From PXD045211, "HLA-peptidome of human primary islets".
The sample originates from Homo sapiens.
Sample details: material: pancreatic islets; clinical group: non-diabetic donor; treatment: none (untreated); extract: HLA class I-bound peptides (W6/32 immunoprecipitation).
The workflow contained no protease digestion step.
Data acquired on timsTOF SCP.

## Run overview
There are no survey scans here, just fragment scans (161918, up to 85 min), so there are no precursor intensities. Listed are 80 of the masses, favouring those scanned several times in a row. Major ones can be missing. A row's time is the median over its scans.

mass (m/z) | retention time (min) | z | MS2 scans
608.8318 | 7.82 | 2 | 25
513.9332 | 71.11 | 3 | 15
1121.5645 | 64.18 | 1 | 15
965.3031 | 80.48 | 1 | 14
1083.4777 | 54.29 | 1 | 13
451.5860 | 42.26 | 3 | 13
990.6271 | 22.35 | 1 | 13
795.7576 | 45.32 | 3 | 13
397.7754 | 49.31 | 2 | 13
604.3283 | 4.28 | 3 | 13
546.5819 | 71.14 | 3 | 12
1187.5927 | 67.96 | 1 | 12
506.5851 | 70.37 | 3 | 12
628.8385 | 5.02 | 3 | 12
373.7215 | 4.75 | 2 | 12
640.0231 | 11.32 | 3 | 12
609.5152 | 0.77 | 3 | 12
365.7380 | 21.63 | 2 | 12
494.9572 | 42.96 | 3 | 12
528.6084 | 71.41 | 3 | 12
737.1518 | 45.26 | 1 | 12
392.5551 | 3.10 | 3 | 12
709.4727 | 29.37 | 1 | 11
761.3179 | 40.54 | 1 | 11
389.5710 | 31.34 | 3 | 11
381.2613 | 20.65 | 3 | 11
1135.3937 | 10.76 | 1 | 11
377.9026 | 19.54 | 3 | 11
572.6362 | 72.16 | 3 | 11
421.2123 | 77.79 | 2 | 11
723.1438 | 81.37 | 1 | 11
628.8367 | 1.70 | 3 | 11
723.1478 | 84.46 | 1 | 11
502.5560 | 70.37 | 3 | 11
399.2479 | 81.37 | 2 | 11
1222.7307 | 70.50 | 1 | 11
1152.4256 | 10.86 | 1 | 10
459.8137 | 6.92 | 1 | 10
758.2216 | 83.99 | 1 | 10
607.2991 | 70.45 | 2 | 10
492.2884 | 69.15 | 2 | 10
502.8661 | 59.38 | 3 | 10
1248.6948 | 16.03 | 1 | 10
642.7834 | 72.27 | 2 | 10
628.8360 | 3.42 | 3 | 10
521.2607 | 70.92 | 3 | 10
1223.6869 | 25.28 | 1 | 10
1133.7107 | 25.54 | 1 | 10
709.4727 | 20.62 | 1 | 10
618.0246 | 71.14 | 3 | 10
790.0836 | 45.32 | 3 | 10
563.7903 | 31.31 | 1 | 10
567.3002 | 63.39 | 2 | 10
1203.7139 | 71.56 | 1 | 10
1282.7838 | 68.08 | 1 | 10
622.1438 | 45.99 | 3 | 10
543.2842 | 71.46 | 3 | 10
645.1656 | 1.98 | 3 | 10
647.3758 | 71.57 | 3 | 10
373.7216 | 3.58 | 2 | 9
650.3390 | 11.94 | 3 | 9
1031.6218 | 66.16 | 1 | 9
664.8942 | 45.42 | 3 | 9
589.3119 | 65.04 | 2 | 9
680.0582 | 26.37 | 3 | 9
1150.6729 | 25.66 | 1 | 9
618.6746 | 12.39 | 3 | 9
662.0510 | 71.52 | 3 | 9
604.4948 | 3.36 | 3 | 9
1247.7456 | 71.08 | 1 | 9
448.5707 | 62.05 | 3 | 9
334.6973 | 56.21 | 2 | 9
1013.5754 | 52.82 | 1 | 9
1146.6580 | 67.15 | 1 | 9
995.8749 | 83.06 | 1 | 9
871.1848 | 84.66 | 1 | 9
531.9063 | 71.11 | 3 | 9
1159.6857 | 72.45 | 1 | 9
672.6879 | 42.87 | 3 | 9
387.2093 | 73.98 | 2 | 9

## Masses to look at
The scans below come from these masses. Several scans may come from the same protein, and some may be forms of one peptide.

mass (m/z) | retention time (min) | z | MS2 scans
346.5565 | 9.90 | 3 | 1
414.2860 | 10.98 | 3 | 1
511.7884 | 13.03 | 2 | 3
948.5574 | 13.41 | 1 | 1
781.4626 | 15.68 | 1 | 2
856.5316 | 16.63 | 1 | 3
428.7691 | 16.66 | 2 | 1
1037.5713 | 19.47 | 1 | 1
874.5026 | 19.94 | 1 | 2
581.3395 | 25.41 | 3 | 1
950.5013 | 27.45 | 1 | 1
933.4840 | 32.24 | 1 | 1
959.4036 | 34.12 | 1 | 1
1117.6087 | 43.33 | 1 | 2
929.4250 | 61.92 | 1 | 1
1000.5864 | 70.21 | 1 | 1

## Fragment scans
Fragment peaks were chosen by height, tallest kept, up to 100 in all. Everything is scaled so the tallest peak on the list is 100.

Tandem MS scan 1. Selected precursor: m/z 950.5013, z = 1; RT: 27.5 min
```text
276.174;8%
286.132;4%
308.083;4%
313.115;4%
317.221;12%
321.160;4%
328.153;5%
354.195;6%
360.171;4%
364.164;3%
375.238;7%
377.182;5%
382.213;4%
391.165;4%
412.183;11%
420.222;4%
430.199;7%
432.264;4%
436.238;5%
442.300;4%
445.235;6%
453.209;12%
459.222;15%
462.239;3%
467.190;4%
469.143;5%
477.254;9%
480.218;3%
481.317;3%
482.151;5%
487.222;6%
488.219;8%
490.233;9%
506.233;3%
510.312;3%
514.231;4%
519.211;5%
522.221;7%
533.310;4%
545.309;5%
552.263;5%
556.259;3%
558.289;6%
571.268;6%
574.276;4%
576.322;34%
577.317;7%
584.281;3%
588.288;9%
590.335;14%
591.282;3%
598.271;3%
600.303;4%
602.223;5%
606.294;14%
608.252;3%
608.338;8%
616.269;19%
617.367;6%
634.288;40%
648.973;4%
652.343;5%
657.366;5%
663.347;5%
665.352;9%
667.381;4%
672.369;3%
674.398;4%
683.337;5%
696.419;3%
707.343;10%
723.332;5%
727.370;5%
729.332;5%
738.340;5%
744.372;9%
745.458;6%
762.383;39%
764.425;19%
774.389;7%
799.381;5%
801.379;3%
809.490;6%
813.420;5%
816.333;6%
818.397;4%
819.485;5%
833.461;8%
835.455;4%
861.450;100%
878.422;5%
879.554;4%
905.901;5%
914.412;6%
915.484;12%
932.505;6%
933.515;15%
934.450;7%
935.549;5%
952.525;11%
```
Peak labels: 317.221 (y3) | 608.338 (y6) | 665.352 (y7) | 764.425 (y8) | 286.132 (b3) | 430.199 (b5) | 487.222 (b6) | 634.288 (b7) | 762.383 (b8) | 861.450 (b9) | 590.335 (y6-H2O) | 412.183 (b5-H2O) | 616.269 (b7-H2O) | 744.372 (b8-H2O) | 459.222 (a6) | 606.294 (a7) | 833.461 (a9) | 932.505 (p-H2O) | 375.238 (int FKV) | 420.222 (int SGFK) | 432.264 (int GFKV)
Hits:
* GEVGSGFKVA, firm, 99%

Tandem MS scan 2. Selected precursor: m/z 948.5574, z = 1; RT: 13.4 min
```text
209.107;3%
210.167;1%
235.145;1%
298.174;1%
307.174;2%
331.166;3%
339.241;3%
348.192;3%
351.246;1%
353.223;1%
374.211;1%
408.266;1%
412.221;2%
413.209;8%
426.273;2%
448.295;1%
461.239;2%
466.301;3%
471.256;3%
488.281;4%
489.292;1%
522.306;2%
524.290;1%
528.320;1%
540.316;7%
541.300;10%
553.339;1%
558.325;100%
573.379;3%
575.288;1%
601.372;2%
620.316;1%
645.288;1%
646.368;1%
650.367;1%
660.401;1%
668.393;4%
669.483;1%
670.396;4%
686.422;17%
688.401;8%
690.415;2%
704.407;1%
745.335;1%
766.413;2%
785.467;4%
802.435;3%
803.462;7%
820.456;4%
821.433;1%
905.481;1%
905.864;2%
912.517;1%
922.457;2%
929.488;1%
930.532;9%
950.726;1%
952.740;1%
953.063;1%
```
Peak labels: 348.192 (y3) | 558.325 (y5) | 686.422 (y6) | 785.467 (y7) | 488.281 (b4) | 601.372 (b5) | 688.401 (b6) | 802.435 (b7) | 540.316 (y5-H2O) | 541.300 (y5-NH3) | 668.393 (y6-H2O) | 471.256 (b4-NH3) | 670.396 (b6-H2O) | 235.145 (a2) | 573.379 (a5) | 660.401 (a6) | 930.532 (p-H2O) | 298.174 (int PLS) | 339.241 (int KPL) | 412.221 (int PLSN) | 426.273 (int KPLS) | 489.292 (b4 isotope)
Hits:
* YVKPLSNK, firm, 99%

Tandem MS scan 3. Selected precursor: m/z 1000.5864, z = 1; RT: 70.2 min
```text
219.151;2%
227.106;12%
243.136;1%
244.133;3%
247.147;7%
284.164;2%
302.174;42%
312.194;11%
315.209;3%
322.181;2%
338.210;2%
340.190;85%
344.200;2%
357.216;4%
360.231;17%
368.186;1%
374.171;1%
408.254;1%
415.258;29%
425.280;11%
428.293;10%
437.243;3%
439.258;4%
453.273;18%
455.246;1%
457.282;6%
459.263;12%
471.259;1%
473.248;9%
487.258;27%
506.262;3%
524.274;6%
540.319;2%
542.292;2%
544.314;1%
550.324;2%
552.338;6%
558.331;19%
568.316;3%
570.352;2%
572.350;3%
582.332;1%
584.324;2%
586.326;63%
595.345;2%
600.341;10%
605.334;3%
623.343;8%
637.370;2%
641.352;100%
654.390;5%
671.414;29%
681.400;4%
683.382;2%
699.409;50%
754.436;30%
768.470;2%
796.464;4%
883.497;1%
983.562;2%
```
Peak labels: 302.174 (y3) | 415.258 (y4) | 641.352 (y6) | 754.436 (y7) | 247.147 (b2) | 360.231 (b3) | 457.282 (b4) | 586.326 (b5) | 699.409 (b6) | 796.464 (b7) | 883.497 (b8) | 284.164 (y3-H2O) | 623.343 (y6-H2O) | 568.316 (b5-H2O) | 681.400 (b6-H2O) | 219.151 (a2) | 558.331 (a5) | 671.414 (a6) | 768.470 (a7) | 983.562 (p-NH3) | 227.106 (int PE) | 243.136 (int EL) | 322.181 (int LPE-H2O) | 340.190 (int LPE) | 437.243 (int PELP) | 439.258 (int VLPE) | 453.273 (int LPEL) | 524.274 (int PELPS)
Hits:
* FVLPELPSV, firm, 99%

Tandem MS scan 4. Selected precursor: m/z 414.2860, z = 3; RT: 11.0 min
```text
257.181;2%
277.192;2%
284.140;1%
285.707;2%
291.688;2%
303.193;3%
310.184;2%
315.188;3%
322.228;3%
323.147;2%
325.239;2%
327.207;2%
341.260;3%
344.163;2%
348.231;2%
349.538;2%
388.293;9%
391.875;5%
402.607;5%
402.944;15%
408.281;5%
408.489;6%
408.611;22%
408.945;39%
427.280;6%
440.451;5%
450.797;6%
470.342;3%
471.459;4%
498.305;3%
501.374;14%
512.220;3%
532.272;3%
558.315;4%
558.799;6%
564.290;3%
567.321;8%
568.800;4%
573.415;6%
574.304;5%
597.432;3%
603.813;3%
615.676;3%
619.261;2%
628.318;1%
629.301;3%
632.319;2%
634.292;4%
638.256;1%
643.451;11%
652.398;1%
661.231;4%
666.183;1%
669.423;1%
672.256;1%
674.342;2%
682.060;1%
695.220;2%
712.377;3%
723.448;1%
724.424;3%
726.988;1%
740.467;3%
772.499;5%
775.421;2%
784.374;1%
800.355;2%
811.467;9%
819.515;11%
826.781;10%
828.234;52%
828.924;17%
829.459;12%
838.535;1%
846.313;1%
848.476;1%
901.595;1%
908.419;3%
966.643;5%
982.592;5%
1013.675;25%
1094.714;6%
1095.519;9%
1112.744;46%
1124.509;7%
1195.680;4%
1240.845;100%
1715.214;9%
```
Peak labels: 388.293 (y3) | 501.374 (y4) | 643.451 (y6) | 322.228 (y6²⁺) | 772.499 (y7) | 450.797 (y8²⁺) | 1013.675 (y9) | 1112.744 (y10) | 341.260 (b3) | 669.423 (b6) | 740.467 (b7) | 427.280 (b8²⁺) | 966.643 (b9) | 1094.714 (b10) | 652.398 (b6-NH3) | 723.448 (b7-NH3) | 408.281 (p-H2O³⁺) | 408.611 (p-NH3³⁺) | 1240.845 (p)
Hits:
* KVIKEAAILKK, firm, 99%

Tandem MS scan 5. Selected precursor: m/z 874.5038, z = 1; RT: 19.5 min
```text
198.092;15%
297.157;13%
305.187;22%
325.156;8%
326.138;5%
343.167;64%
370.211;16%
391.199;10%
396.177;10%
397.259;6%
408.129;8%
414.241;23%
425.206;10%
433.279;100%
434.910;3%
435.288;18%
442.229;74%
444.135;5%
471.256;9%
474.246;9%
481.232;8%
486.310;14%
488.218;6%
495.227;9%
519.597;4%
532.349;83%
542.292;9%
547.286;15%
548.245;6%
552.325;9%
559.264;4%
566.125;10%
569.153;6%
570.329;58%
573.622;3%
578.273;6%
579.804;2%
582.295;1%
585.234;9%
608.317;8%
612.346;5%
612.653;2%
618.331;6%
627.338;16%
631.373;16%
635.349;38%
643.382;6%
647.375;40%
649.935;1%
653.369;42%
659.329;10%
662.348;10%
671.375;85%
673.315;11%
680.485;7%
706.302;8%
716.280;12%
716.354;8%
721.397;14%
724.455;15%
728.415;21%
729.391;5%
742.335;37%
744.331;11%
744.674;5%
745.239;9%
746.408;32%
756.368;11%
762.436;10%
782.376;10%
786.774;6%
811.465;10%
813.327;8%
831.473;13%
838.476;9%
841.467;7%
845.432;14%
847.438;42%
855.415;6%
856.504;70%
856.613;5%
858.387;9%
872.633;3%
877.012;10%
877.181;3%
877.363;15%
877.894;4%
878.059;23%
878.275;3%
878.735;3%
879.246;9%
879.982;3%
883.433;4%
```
Peak labels: 305.187 (y3) | 433.279 (y4) | 532.349 (y5) | 647.375 (y6) | 343.167 (b3) | 442.229 (b4) | 570.329 (b5) | 671.375 (b6) | 425.206 (b4-NH3) | 552.325 (b5-H2O) | 653.369 (b6-H2O) | 414.241 (a4) | 643.382 (a6) | 856.504 (p-H2O) | 471.256 (int QDVK)
Hits:
* VQDVKTGK, firm, 99%

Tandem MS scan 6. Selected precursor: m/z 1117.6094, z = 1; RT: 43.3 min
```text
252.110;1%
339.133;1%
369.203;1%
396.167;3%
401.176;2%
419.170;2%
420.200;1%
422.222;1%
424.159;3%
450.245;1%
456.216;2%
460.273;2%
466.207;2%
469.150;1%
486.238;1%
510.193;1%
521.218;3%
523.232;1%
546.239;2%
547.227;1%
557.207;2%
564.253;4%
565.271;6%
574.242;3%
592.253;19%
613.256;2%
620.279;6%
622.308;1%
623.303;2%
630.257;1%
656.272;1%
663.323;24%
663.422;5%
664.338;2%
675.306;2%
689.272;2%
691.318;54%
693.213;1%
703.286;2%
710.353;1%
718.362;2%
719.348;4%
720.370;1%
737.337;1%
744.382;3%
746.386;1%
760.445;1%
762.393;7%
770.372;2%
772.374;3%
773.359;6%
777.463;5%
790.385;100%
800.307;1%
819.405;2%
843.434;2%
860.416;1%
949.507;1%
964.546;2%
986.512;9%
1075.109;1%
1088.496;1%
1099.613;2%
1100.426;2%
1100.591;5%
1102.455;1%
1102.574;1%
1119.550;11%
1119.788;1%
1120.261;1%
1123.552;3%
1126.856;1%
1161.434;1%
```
Peak labels: 663.422 (y6) | 777.463 (y7) | 949.507 (y9) | 592.253 (b6) | 691.318 (b7) | 790.385 (b8) | 986.512 (b10) | 760.445 (y7-NH3) | 574.242 (b6-H2O) | 772.374 (b8-H2O) | 773.359 (b8-NH3) | 564.253 (a6) | 663.323 (a7) | 762.393 (a8) | 1100.591 (p-NH3) | 252.110 (int NH) | 424.159 (int GDNH) | 450.245 (int NHVV) | 466.207 (int DNHV) | 521.218 (int PGDNH) | 620.279 (int PGDNHV)
Hits:
* APGDNHVVPVL, firm, 99%

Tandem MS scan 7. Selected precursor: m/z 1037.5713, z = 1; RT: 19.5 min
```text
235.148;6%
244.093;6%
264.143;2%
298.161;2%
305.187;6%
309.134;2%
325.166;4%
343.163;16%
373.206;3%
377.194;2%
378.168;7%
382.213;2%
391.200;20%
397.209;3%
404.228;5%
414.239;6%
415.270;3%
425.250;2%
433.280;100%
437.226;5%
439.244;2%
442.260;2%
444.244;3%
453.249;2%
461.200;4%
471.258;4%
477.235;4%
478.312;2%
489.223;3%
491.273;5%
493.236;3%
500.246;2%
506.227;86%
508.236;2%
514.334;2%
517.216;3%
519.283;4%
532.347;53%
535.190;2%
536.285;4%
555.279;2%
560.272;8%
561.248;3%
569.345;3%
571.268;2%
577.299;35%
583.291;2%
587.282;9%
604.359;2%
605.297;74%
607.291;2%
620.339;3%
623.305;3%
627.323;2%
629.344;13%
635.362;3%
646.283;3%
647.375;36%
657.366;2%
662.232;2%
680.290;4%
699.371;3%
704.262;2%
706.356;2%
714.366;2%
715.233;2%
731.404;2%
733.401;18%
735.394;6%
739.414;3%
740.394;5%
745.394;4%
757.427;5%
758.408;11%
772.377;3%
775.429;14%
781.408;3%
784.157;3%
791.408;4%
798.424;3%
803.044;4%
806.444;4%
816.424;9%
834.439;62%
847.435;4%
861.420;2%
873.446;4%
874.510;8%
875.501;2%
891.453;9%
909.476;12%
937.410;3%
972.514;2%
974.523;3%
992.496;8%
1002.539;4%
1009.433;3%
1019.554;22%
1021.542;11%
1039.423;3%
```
Compared with scan 5, the neutral mass is about 163.07 Da heavier. Shared peaks include scan 5's y3, y4, y5 and y6. Moved by the same mass: scan 5's b3 to 506.227 (b4 here), b4 to 605.297 (b5 here), b5 to 733.401 (b6 here), b6 to 834.439 (b7 here).
Peak labels: 305.187 (y3) | 433.280 (y4) | 532.347 (y5) | 647.375 (y6) | 775.429 (y7) | 874.510 (y8) | 391.200 (b3) | 506.227 (b4) | 605.297 (b5) | 733.401 (b6) | 834.439 (b7) | 891.453 (b8) | 415.270 (y4-H2O) | 514.334 (y5-H2O) | 757.427 (y7-H2O) | 758.408 (y7-NH3) | 587.282 (b5-H2O) | 816.424 (b7-H2O) | 873.446 (b8-H2O) | 235.148 (a2) | 577.299 (a5) | 806.444 (a7) | 1019.554 (p-H2O) | 244.093 (int QD) | 343.163 (int VQD) | 444.244 (int DVKT) | 471.258 (int QDVK) | 875.501 (y8 isotope)
Hits:
* YVQDVKTGK, firm, 99%

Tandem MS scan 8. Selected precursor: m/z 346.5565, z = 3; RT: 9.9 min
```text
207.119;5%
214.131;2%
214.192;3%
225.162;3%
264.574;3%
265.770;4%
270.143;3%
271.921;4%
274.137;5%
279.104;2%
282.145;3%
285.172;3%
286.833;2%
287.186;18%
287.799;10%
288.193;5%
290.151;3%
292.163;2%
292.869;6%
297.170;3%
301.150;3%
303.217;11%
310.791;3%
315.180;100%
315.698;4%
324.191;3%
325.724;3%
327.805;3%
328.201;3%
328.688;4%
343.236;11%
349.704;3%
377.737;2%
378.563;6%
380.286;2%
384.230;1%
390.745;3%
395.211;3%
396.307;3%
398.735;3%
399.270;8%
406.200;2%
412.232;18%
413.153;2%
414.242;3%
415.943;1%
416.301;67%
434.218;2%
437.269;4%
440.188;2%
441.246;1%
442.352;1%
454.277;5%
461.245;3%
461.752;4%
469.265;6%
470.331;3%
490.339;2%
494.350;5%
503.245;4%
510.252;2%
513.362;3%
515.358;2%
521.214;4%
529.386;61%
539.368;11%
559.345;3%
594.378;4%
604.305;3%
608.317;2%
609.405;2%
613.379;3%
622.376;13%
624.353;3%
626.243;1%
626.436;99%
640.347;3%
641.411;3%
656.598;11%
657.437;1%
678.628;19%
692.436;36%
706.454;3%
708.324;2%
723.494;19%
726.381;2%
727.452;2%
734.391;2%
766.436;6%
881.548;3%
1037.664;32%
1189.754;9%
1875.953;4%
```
Peak labels: 303.217 (y2) | 416.301 (y3) | 529.386 (y4) | 626.436 (y5) | 723.494 (y6) | 881.548 (y8) | 315.180 (b3) | 412.232 (b4) | 622.376 (b6) | 399.270 (y3-NH3) | 609.405 (y5-NH3) | 706.454 (y6-NH3) | 297.170 (b3-H2O) | 395.211 (b4-NH3) | 287.186 (a3) | 594.378 (a6) | 1037.664 (p) | 288.193 (a3 isotope)
Hits:
* RSAPPLLKR, good, 95%

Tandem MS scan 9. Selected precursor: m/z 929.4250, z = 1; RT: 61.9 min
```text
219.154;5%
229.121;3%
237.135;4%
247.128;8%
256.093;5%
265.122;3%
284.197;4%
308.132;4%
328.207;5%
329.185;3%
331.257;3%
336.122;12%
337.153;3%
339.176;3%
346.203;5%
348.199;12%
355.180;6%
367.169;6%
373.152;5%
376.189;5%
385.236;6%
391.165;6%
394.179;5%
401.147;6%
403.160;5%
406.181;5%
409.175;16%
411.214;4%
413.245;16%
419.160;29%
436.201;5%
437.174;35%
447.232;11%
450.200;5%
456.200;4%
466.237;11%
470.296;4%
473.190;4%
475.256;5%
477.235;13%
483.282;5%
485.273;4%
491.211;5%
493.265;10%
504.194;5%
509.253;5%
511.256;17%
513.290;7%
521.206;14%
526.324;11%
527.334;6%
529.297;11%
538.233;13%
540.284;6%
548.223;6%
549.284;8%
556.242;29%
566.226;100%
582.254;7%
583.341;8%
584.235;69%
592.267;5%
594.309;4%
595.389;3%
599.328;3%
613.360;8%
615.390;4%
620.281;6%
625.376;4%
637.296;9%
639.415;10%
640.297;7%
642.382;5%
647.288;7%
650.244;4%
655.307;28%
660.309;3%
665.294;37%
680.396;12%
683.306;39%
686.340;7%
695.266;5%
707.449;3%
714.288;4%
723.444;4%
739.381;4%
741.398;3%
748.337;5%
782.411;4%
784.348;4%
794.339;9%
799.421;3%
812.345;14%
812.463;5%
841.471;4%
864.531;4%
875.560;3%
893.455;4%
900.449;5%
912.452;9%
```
Peak labels: 247.128 (y2) | 346.203 (y3) | 493.265 (y4) | 594.309 (y5) | 336.122 (b3) | 437.174 (b4) | 584.235 (b5) | 683.306 (b6) | 812.345 (b7) | 229.121 (y2-H2O) | 475.256 (y4-H2O) | 739.381 (y6-H2O) | 419.160 (b4-H2O) | 566.226 (b5-H2O) | 665.294 (b6-H2O) | 794.339 (b7-H2O) | 308.132 (a3) | 409.175 (a4) | 556.242 (a5) | 655.307 (a6) | 784.348 (a7) | 265.122 (int YT) | 376.189 (int FVE) | 477.235 (int TFVE) | 511.256 (int YTFV)
Hits:
* DGYTFVEV, good, 95%

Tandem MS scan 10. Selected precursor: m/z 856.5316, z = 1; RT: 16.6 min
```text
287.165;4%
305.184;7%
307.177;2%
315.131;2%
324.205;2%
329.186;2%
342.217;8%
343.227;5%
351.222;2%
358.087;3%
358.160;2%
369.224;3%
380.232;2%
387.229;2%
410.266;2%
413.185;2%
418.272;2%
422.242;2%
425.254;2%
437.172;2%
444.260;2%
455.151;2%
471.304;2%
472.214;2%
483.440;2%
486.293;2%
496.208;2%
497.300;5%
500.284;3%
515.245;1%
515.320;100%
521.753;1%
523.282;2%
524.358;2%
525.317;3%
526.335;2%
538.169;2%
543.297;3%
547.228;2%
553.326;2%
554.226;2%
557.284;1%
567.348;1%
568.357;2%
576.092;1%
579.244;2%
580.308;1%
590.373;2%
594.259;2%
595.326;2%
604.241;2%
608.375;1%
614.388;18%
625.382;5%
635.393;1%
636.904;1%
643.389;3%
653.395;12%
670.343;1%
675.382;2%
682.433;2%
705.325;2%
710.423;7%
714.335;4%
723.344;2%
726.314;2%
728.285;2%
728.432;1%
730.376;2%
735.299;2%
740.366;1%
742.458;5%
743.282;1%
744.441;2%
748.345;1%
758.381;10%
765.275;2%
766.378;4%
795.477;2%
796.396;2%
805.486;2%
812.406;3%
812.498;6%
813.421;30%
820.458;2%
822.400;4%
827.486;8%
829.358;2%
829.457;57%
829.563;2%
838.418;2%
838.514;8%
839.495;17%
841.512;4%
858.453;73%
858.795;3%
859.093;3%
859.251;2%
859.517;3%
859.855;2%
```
Peak labels: 305.184 (y3) | 418.272 (y4) | 515.320 (y5) | 614.388 (y6) | 342.217 (b3) | 653.395 (b6) | 710.423 (b7) | 497.300 (y5-H2O) | 422.242 (b4-NH3) | 635.393 (b6-H2O) | 682.433 (a7) | 838.514 (p-H2O) | 839.495 (p-NH3)
Hits:
* NKVPLTGK, firm, 99%

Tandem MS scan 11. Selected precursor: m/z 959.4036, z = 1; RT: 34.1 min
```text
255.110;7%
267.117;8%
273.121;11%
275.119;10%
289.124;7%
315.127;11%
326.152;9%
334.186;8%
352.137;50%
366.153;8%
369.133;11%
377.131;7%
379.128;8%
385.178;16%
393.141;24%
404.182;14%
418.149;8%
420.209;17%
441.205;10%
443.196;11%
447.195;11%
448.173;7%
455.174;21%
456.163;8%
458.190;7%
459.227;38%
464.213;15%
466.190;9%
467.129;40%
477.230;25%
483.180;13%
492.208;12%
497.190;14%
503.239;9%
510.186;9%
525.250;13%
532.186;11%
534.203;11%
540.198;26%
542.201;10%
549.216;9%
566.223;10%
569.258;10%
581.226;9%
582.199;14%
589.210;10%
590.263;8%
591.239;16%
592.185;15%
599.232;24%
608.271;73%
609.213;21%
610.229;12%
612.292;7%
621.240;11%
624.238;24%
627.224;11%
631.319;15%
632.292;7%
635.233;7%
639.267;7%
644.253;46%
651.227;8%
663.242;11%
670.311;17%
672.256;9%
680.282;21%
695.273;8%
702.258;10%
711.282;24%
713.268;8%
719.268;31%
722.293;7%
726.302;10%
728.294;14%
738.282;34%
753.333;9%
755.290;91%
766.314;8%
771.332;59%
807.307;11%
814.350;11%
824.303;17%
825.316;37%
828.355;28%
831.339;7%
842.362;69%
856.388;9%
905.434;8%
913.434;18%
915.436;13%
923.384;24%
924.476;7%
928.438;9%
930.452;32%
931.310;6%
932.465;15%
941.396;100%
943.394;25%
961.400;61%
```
Peak labels: 420.209 (y4) | 477.230 (y5) | 608.271 (y6) | 771.332 (y7) | 828.355 (y8) | 352.137 (b3) | 483.180 (b4) | 540.198 (b5) | 627.224 (b6) | 755.290 (b7) | 459.227 (y5-H2O) | 590.263 (y6-H2O) | 591.239 (y6-NH3) | 753.333 (y7-H2O) | 609.213 (b6-H2O) | 824.303 (b8-H2O) | 455.174 (a4) | 599.232 (a6) | 941.396 (p-H2O) | 255.110 (int GSQ-H2O) | 273.121 (int GSQ)
Hits:
* MGYMGSQSV, firm, 99%

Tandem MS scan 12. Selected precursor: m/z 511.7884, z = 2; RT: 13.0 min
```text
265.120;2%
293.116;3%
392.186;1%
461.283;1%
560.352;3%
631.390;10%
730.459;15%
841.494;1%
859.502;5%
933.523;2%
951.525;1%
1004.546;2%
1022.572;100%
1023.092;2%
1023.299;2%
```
Peak labels: 461.283 (y4) | 560.352 (y5) | 631.390 (y6) | 730.459 (y7) | 859.502 (y8) | 293.116 (b2) | 392.186 (b3) | 933.523 (b8) | 841.494 (y8-H2O) | 265.120 (a2) | 1022.572 (p)
Hits:
* YEVAVRKSA, firm, 99%

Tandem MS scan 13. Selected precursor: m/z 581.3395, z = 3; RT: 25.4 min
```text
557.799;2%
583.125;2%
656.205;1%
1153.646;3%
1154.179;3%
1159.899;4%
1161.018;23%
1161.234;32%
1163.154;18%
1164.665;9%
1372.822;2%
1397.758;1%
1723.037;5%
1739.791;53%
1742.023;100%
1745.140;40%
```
Peak labels: -
Hits: no confident match

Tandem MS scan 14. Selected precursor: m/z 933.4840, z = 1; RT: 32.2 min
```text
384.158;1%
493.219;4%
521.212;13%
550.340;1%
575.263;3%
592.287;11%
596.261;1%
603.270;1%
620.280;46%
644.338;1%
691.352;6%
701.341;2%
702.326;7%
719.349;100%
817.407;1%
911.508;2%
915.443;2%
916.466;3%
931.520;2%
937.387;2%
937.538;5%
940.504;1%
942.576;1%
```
Peak labels: 550.340 (y5) | 521.212 (b5) | 620.280 (b6) | 719.349 (b7) | 701.341 (b7-H2O) | 702.326 (b7-NH3) | 493.219 (a5) | 592.287 (a6) | 691.352 (a7)
Hits:
* PGDNHVVPV, good, 90%

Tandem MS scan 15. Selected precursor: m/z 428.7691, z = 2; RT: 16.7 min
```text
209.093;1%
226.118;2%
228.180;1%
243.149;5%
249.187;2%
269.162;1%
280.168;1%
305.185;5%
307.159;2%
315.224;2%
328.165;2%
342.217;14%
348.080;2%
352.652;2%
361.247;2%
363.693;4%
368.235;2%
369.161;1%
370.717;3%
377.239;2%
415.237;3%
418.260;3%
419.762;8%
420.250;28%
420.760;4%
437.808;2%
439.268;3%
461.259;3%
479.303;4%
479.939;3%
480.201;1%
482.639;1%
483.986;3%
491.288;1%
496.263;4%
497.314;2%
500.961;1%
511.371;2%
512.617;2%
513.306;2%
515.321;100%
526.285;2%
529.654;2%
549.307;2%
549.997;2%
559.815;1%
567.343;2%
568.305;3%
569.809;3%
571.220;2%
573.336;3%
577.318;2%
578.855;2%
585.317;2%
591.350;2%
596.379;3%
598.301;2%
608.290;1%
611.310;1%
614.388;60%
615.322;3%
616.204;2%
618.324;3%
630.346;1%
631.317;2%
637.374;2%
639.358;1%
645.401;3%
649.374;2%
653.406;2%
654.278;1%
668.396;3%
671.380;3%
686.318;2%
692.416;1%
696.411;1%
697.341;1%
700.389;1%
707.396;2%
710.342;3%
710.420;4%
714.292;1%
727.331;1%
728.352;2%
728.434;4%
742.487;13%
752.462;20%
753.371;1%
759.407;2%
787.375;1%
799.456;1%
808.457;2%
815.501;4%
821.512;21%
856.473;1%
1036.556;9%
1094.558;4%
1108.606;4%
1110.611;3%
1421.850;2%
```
The same neutral mass as scan 10, in a different charge state and at about the same time. Shared peaks include that scan's b3, b6, b7, y3, y5 and y6.
Peak labels: 305.185 (y3) | 418.260 (y4) | 515.321 (y5) | 614.388 (y6) | 742.487 (y7) | 243.149 (b2) | 342.217 (b3) | 439.268 (b4) | 653.406 (b6) | 710.420 (b7) | 497.314 (y5-H2O) | 596.379 (y6-H2O) | 226.118 (b2-NH3) | 692.416 (b7-H2O) | 419.762 (p-H2O²⁺) | 420.250 (p-NH3²⁺)
Hits:
* NKVPLTGK, firm, 99%

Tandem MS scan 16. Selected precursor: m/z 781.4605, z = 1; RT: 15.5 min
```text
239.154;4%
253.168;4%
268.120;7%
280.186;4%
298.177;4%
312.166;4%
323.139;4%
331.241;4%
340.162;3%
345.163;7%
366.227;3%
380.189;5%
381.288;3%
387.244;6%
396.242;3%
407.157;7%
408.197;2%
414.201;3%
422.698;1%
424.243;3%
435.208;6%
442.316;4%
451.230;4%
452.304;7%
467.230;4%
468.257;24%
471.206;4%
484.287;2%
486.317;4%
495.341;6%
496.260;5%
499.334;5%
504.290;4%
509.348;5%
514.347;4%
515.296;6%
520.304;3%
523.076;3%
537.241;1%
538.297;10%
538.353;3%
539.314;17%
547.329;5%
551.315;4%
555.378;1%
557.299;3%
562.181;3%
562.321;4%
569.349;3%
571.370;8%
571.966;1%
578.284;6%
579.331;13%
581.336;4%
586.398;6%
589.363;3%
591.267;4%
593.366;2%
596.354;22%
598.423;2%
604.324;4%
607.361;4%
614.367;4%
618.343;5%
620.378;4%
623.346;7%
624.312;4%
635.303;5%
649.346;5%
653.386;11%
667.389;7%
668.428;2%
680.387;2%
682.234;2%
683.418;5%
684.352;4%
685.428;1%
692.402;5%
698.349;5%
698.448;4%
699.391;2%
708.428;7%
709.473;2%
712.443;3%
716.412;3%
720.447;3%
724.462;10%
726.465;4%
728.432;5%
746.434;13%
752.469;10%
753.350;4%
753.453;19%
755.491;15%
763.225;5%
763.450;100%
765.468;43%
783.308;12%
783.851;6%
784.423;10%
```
Peak labels: 331.241 (y3) | 499.334 (y5) | 596.354 (y6) | 667.389 (y7) | 380.189 (b4) | 451.230 (b5) | 579.331 (b6) | 692.402 (b7) | 763.450 (p-H2O)
Hits:
* NAPPAKLA, good, 95%

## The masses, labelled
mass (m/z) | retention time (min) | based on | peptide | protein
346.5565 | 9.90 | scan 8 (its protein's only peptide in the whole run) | RSAPPLLKR | CEP162 (rests on one peptide)
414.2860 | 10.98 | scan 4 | KVIKEAAILKK | NIBAN1
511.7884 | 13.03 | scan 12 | YEVAVRKSA | ACOX1
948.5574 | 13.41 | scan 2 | YVKPLSNK | ACOX1
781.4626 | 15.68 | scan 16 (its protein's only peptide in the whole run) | NAPPAKLA | FAN1 (rests on one peptide)
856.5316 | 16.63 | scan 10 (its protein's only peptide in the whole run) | NKVPLTGK | TMEM263 (rests on one peptide)
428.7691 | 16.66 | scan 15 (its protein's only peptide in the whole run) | NKVPLTGK | TMEM263 (rests on one peptide)
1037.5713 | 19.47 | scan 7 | YVQDVKTGK | MVP
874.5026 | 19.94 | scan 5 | VQDVKTGK | MVP
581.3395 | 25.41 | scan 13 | not assigned | -
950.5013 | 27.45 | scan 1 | GEVGSGFKVA | ACADVL
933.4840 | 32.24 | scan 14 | PGDNHVVPV | MVP
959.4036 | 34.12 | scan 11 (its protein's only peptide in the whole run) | MGYMGSQSV | HGS (rests on one peptide)
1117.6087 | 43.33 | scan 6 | APGDNHVVPVL | MVP
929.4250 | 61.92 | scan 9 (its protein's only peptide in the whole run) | DGYTFVEV | ABHD8 (rests on one peptide)
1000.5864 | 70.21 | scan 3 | FVLPELPSV | IST1

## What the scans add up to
- Scans 2 and 12: 2 peptides of Peroxisomal acyl-coenzyme A oxidase 1 (ACOX1, Q15067). These scans cover residues 60-68 and 265-272 of its 660 residues.
- Scans 5, 6, 7 and 14: 4 peptides of Major vault protein (MVP, Q14764). These scans cover residues 389-397 and 882-892 of its 893 residues.